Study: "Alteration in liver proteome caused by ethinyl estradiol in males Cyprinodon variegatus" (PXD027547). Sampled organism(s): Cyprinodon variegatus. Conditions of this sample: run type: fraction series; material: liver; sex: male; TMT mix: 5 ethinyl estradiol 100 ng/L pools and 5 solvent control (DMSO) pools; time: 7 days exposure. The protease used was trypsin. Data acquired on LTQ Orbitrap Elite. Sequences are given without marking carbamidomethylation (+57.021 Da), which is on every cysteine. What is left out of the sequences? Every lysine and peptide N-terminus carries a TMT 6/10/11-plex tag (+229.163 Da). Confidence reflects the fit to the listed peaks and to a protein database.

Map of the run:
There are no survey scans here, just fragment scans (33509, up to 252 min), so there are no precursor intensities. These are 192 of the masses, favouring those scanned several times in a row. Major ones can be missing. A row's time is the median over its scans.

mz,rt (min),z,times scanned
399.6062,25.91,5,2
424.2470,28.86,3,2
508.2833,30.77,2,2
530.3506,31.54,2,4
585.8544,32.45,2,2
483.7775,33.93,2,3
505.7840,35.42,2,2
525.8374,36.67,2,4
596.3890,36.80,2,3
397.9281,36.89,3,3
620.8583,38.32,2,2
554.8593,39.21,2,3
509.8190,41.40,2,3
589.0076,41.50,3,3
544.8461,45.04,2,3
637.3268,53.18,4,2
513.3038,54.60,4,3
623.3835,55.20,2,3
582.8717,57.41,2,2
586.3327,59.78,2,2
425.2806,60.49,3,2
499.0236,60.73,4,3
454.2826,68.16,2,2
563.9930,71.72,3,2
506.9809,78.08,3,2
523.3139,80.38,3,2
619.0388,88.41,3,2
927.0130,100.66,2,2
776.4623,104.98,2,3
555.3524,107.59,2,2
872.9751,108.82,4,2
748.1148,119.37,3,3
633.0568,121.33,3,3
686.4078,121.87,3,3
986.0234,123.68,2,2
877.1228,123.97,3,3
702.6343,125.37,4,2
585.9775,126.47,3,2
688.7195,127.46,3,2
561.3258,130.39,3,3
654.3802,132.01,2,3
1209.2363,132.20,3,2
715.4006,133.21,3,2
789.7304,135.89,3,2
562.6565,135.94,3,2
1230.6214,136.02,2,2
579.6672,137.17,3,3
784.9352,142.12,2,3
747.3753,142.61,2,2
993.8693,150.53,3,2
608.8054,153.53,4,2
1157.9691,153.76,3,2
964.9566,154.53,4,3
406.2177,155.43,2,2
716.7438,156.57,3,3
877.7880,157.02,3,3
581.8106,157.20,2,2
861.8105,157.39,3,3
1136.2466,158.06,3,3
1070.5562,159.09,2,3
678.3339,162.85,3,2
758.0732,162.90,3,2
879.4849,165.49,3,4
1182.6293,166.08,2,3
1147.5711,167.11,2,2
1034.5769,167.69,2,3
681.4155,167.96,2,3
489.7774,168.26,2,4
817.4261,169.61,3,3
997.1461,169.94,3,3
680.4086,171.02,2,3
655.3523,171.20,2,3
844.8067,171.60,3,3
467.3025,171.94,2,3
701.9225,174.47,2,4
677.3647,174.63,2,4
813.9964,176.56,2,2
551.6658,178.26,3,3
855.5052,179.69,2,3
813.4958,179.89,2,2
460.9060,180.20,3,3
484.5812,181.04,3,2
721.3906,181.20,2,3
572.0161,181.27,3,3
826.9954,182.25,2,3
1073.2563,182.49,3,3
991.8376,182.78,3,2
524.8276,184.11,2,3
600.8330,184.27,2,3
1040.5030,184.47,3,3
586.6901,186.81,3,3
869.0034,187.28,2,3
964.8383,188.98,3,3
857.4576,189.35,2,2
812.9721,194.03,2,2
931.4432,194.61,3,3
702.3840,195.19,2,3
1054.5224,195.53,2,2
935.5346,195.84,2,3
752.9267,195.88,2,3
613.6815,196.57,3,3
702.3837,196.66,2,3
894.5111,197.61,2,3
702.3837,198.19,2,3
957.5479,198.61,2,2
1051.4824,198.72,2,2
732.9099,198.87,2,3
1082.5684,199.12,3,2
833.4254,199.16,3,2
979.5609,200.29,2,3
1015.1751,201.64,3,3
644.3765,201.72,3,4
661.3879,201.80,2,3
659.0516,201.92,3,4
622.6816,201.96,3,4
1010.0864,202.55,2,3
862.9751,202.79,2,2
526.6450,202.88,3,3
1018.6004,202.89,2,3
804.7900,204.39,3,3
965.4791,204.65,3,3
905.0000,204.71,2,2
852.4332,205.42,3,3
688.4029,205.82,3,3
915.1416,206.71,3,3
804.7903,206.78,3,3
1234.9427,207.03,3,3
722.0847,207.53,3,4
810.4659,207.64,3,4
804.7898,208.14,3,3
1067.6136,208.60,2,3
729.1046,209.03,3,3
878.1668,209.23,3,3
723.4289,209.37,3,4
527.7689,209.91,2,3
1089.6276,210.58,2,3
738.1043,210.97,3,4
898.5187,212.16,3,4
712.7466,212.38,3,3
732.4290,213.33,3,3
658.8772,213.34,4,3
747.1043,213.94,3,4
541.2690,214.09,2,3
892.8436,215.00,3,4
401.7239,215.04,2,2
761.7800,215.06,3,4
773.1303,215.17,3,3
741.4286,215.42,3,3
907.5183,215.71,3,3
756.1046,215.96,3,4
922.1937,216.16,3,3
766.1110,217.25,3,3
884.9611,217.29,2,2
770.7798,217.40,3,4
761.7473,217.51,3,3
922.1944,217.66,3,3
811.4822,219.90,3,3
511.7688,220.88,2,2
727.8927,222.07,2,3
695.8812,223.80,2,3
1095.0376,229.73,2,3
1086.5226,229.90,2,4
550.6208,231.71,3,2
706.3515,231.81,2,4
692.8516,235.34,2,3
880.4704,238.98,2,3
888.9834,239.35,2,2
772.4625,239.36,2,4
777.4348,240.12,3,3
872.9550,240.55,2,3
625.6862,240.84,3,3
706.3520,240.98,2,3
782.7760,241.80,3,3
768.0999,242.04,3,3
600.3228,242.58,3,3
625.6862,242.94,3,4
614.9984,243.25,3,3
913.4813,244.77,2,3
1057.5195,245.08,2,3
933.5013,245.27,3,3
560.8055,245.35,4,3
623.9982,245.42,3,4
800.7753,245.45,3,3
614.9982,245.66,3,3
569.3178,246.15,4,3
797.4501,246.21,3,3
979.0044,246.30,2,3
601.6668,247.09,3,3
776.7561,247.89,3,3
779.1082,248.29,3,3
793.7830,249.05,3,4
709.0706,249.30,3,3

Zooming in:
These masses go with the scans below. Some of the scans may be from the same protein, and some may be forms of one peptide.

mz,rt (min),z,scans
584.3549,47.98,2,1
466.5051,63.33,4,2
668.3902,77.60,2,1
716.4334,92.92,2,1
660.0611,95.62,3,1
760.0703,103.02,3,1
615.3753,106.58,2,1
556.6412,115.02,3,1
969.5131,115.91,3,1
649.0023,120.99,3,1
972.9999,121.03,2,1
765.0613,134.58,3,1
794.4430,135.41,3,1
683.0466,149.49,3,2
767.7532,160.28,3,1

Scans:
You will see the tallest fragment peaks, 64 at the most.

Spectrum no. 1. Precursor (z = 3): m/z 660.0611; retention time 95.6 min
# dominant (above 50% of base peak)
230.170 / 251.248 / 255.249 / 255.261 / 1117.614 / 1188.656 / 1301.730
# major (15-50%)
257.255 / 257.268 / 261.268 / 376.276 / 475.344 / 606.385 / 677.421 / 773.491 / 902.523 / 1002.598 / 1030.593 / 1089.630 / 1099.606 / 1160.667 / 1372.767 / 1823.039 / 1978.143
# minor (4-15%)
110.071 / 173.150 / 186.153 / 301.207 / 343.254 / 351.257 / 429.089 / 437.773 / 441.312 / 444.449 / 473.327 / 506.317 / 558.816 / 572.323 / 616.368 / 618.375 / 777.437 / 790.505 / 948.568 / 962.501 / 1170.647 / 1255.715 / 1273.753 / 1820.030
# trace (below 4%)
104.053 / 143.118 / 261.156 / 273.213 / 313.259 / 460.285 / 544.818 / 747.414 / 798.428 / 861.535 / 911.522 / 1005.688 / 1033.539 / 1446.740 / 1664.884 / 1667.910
Best hit: AKDEQSALAMVK (99%)
Protein: Spectrin beta chain (A0A3Q2GIH4)
Identified fragments:
1188.656  b7
1117.614  b6
230.170  whole tag
1301.730  b8
773.491  b3
376.276  y1
1030.593  b5
1160.667  a7
902.523  b4
1372.767  b9
1002.598  a5
1089.630  a6
677.421  y4
475.344  y2
606.385  y3
1099.606  b6-H2O
1170.647  b7-H2O
1273.753  a8
790.505  y5
948.568  y7
301.207  b1
273.213  a1
861.535  y6
104.053  imm(M)

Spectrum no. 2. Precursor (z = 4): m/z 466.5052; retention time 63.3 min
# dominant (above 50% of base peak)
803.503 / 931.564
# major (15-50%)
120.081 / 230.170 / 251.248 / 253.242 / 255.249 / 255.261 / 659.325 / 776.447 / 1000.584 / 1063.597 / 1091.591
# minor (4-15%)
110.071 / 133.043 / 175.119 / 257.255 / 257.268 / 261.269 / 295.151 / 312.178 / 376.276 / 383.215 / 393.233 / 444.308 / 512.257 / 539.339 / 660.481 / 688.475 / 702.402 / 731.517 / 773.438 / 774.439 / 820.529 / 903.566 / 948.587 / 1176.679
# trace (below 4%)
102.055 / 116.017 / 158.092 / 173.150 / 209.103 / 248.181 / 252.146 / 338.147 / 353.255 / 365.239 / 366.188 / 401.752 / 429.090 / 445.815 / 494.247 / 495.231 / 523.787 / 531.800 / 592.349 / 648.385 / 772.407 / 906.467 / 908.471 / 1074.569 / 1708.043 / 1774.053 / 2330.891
Best hit: TKDQCLFEAHR (99%)
Protein: Spectrin beta chain (A0A3Q2GIH4)
Identified fragments:
931.564  b4
803.503  b3
1063.597  a5
1091.591  b5
230.170  whole tag
659.325  y5
120.081  imm(F)
512.257  y4
175.119  y1
383.215  y3
110.071  imm(H)
688.475  b2
133.043  imm(C(cam))
903.566  a4
660.481  a2
295.151  y2-NH3
312.178  y2
209.103  int(AH)
366.188  y3-NH3
494.247  y4-H2O
158.092  y1-NH3
495.231  y4-NH3
772.407  y6
102.055  imm(E)
1074.569  b5-NH3
338.147  int(EAH)

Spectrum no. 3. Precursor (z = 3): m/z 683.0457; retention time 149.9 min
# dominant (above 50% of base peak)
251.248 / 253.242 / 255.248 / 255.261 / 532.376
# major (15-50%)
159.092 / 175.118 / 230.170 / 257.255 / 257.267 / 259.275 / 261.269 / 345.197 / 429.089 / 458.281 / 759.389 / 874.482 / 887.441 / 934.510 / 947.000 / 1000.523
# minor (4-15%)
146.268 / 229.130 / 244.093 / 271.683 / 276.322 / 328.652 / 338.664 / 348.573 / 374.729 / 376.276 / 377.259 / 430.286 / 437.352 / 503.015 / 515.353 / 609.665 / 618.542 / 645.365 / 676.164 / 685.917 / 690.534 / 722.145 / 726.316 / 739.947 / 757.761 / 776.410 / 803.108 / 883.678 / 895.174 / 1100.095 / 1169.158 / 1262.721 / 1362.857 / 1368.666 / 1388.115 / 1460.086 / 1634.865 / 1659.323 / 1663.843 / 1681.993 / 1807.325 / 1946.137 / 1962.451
Best hit: DLWDQLIGETDKR (99%)
Protein: Spectrin beta chain (A0A3Q2GIH4)
Identified fragments:
532.376  y2
759.389  b4
345.197  b1
230.170  whole tag
887.441  b5
159.092  imm(W)
934.510  y6
1000.523  b6
175.118  y1
458.281  b2
430.286  a2
515.353  y2-NH3
374.729  y4 2+

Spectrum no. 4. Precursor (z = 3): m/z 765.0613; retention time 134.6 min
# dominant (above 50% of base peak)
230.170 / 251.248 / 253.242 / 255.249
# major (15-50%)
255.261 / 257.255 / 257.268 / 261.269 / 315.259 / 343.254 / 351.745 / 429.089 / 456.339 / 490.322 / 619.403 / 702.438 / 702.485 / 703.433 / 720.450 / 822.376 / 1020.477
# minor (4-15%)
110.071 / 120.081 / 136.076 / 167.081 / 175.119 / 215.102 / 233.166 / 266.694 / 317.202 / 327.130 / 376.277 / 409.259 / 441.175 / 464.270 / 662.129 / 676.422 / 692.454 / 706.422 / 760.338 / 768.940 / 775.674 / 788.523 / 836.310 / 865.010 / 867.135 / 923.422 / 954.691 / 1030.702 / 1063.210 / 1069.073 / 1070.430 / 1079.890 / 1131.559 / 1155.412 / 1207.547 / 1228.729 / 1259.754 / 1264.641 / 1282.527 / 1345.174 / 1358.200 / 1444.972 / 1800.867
Best hit: ILYTIPN[+0.9840]GGNPTGASMTAER (75%) / ILYTIPNGGN[+0.9840]PTGASMTAER (10%)
Protein: Kynurenine/alpha-aminoadipate aminotransferase, mitochondrial (A0A3Q2FW11)
Identified fragments (top candidate):
230.170  whole tag
343.254  b1
315.259  a1
456.339  b2
720.450  b4
619.403  b3
1020.477  y10
822.376  y8
702.438  b4-H2O
175.119  y1
441.175  int(PN[+0.9840]GGN)
923.422  y9
327.130  int(PN[+0.9840]GG)
136.076  imm(Y)
692.454  a4

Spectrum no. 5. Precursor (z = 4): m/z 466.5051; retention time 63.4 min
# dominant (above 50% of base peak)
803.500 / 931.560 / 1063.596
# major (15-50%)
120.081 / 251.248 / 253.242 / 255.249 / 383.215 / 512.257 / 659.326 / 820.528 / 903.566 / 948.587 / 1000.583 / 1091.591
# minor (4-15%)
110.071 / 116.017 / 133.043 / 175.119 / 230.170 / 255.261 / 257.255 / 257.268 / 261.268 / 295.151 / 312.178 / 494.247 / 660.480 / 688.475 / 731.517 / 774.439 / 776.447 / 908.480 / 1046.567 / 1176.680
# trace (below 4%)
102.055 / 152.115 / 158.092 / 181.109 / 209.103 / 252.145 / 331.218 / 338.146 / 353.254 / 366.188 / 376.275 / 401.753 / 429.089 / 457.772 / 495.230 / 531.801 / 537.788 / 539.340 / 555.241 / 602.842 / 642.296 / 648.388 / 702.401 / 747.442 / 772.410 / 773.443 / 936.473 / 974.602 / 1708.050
The same precursor as scan 2 and at about the same time. The peaks in common include that scan's b4, b5, y1, y2, y3, y4, y5 and y6.
Best hit: TKDQCLFEAHR (99%)
Protein: Spectrin beta chain (A0A3Q2GIH4)
Identified fragments:
803.500  b3
931.560  b4
1063.596  a5
1091.591  b5
659.326  y5
120.081  imm(F)
512.257  y4
903.566  a4
383.215  y3
175.119  y1
688.475  b2
133.043  imm(C(cam))
230.170  whole tag
110.071  imm(H)
295.151  y2-NH3
660.480  a2
312.178  y2
494.247  y4-H2O
209.103  int(AH)
366.188  y3-NH3
158.092  y1-NH3
772.410  y6
642.296  y5-NH3
338.146  int(EAH)
602.842  b6 2+
181.109  int(AH-CO)
102.055  imm(E)
537.788  b5-NH3 2+
457.772  b4-NH3 2+
495.230  y4-NH3
331.218  b1

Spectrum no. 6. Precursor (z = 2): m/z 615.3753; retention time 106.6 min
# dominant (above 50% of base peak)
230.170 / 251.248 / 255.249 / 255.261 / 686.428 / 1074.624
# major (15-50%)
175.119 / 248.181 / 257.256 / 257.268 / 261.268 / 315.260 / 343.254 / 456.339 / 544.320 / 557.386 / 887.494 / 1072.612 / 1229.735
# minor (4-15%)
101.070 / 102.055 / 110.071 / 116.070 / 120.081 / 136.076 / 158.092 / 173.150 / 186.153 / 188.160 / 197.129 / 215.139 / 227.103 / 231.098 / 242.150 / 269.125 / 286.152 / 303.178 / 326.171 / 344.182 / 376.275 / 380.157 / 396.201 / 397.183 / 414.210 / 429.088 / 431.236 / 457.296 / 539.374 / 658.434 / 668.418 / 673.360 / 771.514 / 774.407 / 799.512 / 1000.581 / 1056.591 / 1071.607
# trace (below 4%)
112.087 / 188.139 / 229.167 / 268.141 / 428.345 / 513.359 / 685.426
Best hit: LLTELQQR (99%)
Protein: Kynurenine/alpha-aminoadipate aminotransferase, mitochondrial (A0A3Q2FW11)
Identified fragments:
230.170  whole tag
686.428  b4
1229.735  parent
887.494  y7
343.254  b1
175.119  y1
315.260  a1
544.320  y4
456.339  b2
557.386  b3
799.512  b5
774.407  y6
658.434  a4
326.171  int(LTE-H2O)
286.152  y2-NH3
771.514  a5
158.092  y1-NH3
101.070  imm(Q)
344.182  int(LTE)
303.178  y2
102.055  imm(E)
673.360  y5
539.374  b3-H2O
668.418  b4-H2O
431.236  y3
414.210  y3-NH3
428.345  a2
112.087  imm(R-NH3)

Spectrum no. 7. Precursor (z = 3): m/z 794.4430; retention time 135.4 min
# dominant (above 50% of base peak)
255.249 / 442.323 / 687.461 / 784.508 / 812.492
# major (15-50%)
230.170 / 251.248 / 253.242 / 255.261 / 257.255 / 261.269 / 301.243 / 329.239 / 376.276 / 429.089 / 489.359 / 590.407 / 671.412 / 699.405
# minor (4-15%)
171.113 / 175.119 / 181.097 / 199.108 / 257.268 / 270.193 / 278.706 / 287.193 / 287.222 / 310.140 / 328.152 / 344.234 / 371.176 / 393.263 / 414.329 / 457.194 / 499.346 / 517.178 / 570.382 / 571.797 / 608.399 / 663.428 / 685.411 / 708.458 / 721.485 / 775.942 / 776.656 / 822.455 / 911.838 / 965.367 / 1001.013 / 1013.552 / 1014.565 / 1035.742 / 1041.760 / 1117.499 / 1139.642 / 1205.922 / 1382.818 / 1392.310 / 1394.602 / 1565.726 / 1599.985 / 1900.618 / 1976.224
Best hit: VLPCLPTEEQSNPPTLK (99%)
Protein: FAS-associated factor 2 (A0A3Q2E4P8)
Identified fragments:
784.508  y5
687.461  y4
442.323  b2
812.492  b5
699.405  b4
230.170  whole tag
376.276  y1
329.239  b1
671.412  a4
301.243  a1
590.407  y3
489.359  y2
181.097  int(PT-H2O)
457.194  int(PTEE)
171.113  int(PT-CO)
199.108  int(PT)
344.234  y4 2+
1139.642  b8
328.152  int(PTE)
310.140  int(PTE-H2O)
287.193  y3-NH3 2+
414.329  a2
371.176  int(LPC)

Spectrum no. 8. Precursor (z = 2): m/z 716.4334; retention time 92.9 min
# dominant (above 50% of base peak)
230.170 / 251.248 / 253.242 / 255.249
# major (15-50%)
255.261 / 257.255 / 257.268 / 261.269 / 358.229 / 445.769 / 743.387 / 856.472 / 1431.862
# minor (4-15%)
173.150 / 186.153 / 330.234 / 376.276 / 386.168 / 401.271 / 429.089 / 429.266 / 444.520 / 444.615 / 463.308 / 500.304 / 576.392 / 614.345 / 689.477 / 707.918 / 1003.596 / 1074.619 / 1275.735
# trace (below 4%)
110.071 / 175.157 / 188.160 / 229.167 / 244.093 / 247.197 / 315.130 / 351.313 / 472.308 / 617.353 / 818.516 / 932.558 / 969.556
Best hit: QAANELLSK (99%)
Protein: Spectrin beta chain (A0A3Q2GIH4)
Identified fragments:
230.170  whole tag
1431.862  parent
743.387  b5
358.229  b1
856.472  b6
463.308  y2
429.266  b2
330.234  a1
376.276  y1
689.477  y4
500.304  b3
576.392  y3
614.345  b4
401.271  a2
1003.596  y7
386.168  int(AANE)
707.918  parent-NH3 2+
818.516  y5
932.558  y6
969.556  b7
472.308  a3
315.130  int(ANE)

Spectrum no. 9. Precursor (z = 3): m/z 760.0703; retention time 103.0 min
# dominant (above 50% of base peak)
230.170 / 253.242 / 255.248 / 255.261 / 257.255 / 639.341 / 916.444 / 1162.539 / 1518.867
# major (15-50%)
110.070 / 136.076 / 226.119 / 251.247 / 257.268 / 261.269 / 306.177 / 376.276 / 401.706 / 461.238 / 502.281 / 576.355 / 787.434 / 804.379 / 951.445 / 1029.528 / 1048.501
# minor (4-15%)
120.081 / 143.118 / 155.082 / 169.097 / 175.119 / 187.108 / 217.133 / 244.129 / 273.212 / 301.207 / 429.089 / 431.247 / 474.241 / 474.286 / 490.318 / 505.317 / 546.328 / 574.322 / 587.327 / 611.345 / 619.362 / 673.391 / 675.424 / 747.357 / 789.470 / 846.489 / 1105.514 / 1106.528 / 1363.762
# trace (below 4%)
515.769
Best hit: SNAHYNLQNAFNVAEK (99%)
Protein: Spectrin beta chain (A0A3Q2GIH4)
Identified fragments:
916.444  b6
639.341  b4
230.170  whole tag
502.281  b3
1029.528  b7
110.070  imm(H)
401.706  b5 2+
576.355  y3
376.276  y1
136.076  imm(Y)
505.317  y2
789.470  y5
611.345  a4
474.286  a3
120.081  imm(F)
675.424  y4
431.247  b2

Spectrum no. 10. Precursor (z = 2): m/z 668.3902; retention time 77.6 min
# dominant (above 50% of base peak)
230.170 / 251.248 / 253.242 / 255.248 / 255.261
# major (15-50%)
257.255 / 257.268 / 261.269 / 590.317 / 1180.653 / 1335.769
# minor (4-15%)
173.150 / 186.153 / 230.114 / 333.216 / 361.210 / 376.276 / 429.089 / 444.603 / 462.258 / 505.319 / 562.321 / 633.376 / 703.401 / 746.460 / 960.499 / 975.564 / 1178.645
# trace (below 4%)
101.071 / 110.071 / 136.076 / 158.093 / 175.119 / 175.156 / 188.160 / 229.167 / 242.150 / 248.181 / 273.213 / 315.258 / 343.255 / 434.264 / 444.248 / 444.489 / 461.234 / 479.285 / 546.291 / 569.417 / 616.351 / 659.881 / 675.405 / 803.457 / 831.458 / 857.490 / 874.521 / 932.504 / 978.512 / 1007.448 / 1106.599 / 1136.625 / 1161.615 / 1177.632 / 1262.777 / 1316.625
Best hit: MTQLQEK (99%)
Protein: Spectrin beta chain (A0A3Q2GIH4)
Identified fragments:
230.170  whole tag
1335.769  parent
590.317  b3
361.210  b1
376.276  y1
333.216  a1
462.258  b2
703.401  b4
633.376  y3
505.319  y2
746.460  y4
562.321  a3
975.564  y6
960.499  b6
831.458  b5
434.264  a2
932.504  a6
616.351  y3-NH3
675.405  a4
857.490  y5-NH3
479.285  y6-H2O 2+
659.881  parent-NH3 2+
444.248  b2-H2O
874.521  y5
101.071  imm(Q)

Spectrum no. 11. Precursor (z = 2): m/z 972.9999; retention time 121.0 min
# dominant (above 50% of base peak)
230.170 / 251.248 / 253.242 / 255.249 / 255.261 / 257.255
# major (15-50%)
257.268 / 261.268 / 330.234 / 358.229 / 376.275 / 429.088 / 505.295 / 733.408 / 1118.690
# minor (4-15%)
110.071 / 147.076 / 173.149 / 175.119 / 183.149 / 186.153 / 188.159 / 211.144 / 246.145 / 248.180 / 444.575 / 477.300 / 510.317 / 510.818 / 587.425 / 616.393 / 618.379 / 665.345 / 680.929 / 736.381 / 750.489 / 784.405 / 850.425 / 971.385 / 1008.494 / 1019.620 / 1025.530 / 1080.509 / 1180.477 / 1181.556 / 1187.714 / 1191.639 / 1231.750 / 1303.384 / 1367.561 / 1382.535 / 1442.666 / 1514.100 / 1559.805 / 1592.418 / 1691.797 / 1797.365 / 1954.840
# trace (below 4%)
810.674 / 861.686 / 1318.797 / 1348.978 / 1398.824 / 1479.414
Best hit: QFIDFGSANACEK (99%)
Protein: Protein-serine/threonine kinase (A0A3Q2E9Q5)
Identified fragments:
230.170  whole tag
358.229  b1
733.408  b4
505.295  b2
330.234  a1
376.275  y1
665.345  y3
618.379  b3
850.425  y5
1008.494  y7
477.300  a2
736.381  y4

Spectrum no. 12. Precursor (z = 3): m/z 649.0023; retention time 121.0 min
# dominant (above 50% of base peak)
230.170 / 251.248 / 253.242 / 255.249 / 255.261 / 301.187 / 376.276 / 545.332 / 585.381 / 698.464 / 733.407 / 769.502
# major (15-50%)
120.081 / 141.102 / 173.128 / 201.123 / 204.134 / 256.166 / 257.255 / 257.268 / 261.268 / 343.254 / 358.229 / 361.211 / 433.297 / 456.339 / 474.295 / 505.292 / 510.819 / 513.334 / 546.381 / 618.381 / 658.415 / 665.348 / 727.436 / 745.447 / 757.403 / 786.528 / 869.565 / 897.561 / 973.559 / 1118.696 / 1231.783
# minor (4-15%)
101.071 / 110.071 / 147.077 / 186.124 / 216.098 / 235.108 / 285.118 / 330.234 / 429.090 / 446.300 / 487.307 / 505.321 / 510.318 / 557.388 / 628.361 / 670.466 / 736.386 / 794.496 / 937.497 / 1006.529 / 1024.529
Same neutral mass as scan 11, in a different charge state and at about the same time. Shared peaks include scan 11's b1, b2, b3, b4, y1, y3 and y4.
Best hit: QFIDFGSANACEK (99%)
Protein: Protein-serine/threonine kinase (A0A3Q2E9Q5)
Identified fragments:
733.407  b4
230.170  whole tag
376.276  y1
120.081  imm(F)
505.292  b2
358.229  b1
665.348  y3
618.381  b3
937.497  b6
101.071  imm(Q)
505.321  y2
736.386  y4
1024.529  b7
487.307  y2-H2O
330.234  a1
Looks chimeric with: MIALSIDNVEDHK [z=3] - b2 474.295, y2 513.334, b3 545.332, y3 628.361, b4 658.415, b5 745.447, y4 757.403, b7 973.559

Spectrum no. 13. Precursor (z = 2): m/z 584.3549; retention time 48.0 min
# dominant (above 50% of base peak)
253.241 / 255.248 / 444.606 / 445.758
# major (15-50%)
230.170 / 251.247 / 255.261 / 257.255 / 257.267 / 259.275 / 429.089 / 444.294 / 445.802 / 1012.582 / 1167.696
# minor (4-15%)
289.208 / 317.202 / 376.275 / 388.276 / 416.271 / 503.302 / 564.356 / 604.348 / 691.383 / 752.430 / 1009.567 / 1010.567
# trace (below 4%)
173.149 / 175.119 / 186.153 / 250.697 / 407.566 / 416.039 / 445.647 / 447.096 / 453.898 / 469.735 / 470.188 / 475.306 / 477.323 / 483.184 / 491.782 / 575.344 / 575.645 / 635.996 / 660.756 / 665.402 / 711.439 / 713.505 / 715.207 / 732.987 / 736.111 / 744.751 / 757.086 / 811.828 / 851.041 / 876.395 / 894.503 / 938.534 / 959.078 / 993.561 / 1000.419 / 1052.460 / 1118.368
Best hit: SVSTSTK (90%)
Protein: DnaJ heat shock protein family (Hsp40) member B6b (A0A3Q2CL37)
Identified fragments:
1167.696  parent
230.170  whole tag
317.202  b1
752.430  y5
289.208  a1
376.275  y1
604.348  b4
388.276  a2
564.356  y3
416.271  b2
691.383  b5
503.302  b3
665.402  y4
575.344  parent-H2O 2+
477.323  y2
475.306  a3

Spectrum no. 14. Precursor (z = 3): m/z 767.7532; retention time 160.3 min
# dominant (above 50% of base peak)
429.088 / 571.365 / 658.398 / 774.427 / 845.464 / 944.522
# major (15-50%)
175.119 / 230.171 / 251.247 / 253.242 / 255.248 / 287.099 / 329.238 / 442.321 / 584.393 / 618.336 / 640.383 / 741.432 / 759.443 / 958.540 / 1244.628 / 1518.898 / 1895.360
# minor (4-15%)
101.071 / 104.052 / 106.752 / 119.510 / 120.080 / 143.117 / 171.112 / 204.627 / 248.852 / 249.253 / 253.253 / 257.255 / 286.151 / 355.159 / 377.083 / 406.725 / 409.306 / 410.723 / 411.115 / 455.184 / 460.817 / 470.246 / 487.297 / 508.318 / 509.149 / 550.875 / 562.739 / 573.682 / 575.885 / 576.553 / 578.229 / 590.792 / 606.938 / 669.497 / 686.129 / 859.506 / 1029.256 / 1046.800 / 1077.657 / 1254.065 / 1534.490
Best hit: VIESTQGLGNDLAGVMALQR (99%)
Protein: Spectrin beta chain (A0A3Q2GIH4)
Identified fragments:
774.427  y7
845.464  y8
944.522  b7
571.365  b3
658.398  b4
230.171  whole tag
741.432  b5-H2O
1244.628  y12
759.443  b5
958.540  y9
175.119  y1
329.238  b1
442.321  b2
287.099  int(GND)
618.336  y5
640.383  b4-H2O
286.151  y2-NH3
171.112  int(GL)
487.297  y4
104.052  imm(M)
143.117  int(GL-CO)
101.071  imm(Q)

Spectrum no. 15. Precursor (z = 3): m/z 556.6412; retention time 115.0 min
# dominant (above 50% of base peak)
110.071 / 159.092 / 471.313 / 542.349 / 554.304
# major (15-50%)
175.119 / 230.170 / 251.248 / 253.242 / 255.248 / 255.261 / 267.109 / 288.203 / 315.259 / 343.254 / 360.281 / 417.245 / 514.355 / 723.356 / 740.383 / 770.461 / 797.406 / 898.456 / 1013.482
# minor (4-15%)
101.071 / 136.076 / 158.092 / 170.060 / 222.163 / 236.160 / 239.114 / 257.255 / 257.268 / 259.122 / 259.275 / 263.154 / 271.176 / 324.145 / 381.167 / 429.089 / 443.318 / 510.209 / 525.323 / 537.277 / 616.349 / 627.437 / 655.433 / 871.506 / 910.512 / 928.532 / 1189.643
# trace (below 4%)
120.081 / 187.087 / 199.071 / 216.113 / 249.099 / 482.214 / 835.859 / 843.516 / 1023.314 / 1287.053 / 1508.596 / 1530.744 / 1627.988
Best hit: LQALDTGWHELR (99%)
Protein: Spectrin beta chain (A0A3Q2GIH4)
Identified fragments:
471.313  b2
542.349  b3
554.304  y4
159.092  imm(W)
110.071  imm(H)
343.254  b1
770.461  b5
288.203  y2
417.245  y3
230.170  whole tag
797.406  y6
175.119  y1
514.355  a3
267.109  int(HE)
1013.482  y8
898.456  y7
315.259  a1
723.356  y5-NH3
740.383  y5
928.532  b7
655.433  b4
443.318  a2
537.277  y4-NH3
324.145  int(WH)
239.114  int(HE-CO)
871.506  b6
101.071  imm(Q)
910.512  b7-H2O
158.092  y1-NH3
381.167  int(GWH)
271.176  y2-NH3
510.209  int(GWHE)
525.323  b3-NH3
627.437  a4
843.516  a6
249.099  int(HE-H2O)
482.214  int(TGWH)

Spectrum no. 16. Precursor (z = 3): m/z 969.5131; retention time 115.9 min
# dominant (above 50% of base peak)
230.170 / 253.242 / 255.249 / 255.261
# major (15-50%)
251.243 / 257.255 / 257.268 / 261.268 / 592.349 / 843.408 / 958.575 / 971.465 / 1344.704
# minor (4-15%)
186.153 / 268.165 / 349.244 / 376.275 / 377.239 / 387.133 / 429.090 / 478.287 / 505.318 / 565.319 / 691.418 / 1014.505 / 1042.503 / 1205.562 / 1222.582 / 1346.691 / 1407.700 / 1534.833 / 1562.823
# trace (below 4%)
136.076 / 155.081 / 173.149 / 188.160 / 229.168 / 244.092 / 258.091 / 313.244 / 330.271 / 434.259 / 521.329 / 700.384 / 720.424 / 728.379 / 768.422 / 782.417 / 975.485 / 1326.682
Best hit: FTSYDQAYKPCEPGLVSEK (99%)
Protein: Spectrin beta chain (A0A3Q2GIH4)
Identified fragments:
230.170  whole tag
958.575  y7
1344.704  y10
843.408  b5
971.465  b6
592.349  y3
1042.503  b7
376.275  y1
377.239  b1
691.418  y4
1562.823  b9
1534.833  a9
349.244  a1
387.133  int(PCE)
268.165  int(PGL)
1205.562  b8
478.287  b2
565.319  b3
1014.505  b13-H2O 2+
505.318  y2
728.379  b4
136.076  imm(Y)
1326.682  y10-H2O
700.384  a4
720.424  int(QAYK)

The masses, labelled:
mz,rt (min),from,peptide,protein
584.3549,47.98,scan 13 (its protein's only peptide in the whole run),SVSTSTK,DnaJ heat shock protein family (Hsp40) member B6b (A0A3Q2CL37) (rests on one peptide)
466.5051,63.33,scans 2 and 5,TKDQCLFEAHR,Spectrin beta chain (A0A3Q2GIH4)
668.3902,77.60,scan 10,MTQLQEK,Spectrin beta chain (A0A3Q2GIH4)
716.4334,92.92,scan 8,QAANELLSK,Spectrin beta chain (A0A3Q2GIH4)
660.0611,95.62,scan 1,AKDEQSALAMVK,Spectrin beta chain (A0A3Q2GIH4)
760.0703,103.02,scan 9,SNAHYNLQNAFNVAEK,Spectrin beta chain (A0A3Q2GIH4)
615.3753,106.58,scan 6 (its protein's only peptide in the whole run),LLTELQQR,"Kynurenine/alpha-aminoadipate aminotransferase, mitochondrial (A0A3Q2FW11) (rests on one peptide)"
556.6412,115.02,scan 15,LQALDTGWHELR,Spectrin beta chain (A0A3Q2GIH4)
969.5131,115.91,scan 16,FTSYDQAYKPCEPGLVSEK,Spectrin beta chain (A0A3Q2GIH4)
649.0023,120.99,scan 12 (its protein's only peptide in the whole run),QFIDFGSANACEK,Protein-serine/threonine kinase (A0A3Q2E9Q5) (rests on one peptide)
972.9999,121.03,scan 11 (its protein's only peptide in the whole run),QFIDFGSANACEK,Protein-serine/threonine kinase (A0A3Q2E9Q5) (rests on one peptide)
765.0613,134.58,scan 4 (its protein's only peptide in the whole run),ILYTIPN[+0.9840]GGNPTGASMTAER (uncertain),"Kynurenine/alpha-aminoadipate aminotransferase, mitochondrial (A0A3Q2FW11) (rests on one peptide)"
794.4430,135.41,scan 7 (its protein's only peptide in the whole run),VLPCLPTEEQSNPPTLK,FAS-associated factor 2 (A0A3Q2E4P8) (rests on one peptide)
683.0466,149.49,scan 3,DLWDQLIGETDKR,Spectrin beta chain (A0A3Q2GIH4)
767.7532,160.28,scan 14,VIESTQGLGNDLAGVMALQR,Spectrin beta chain (A0A3Q2GIH4)

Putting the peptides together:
- Scans 1, 2, 3, 5, 8, 9, 10, 14, 15 and 16: 9 peptides of Spectrin beta chain (A0A3Q2GIH4). These scans cover residues 142-157, 508-526, 888-907, 1055-1066, 1173-1181, 1282-1292, 1482-1494, 1531-1542 and 1902-1908 of its 2197 residues.
- Scans 4 and 6: 2 peptides of Kynurenine/alpha-aminoadipate aminotransferase, mitochondrial (A0A3Q2FW11). These scans cover residues 21-28 and 193-212 of its 425 residues.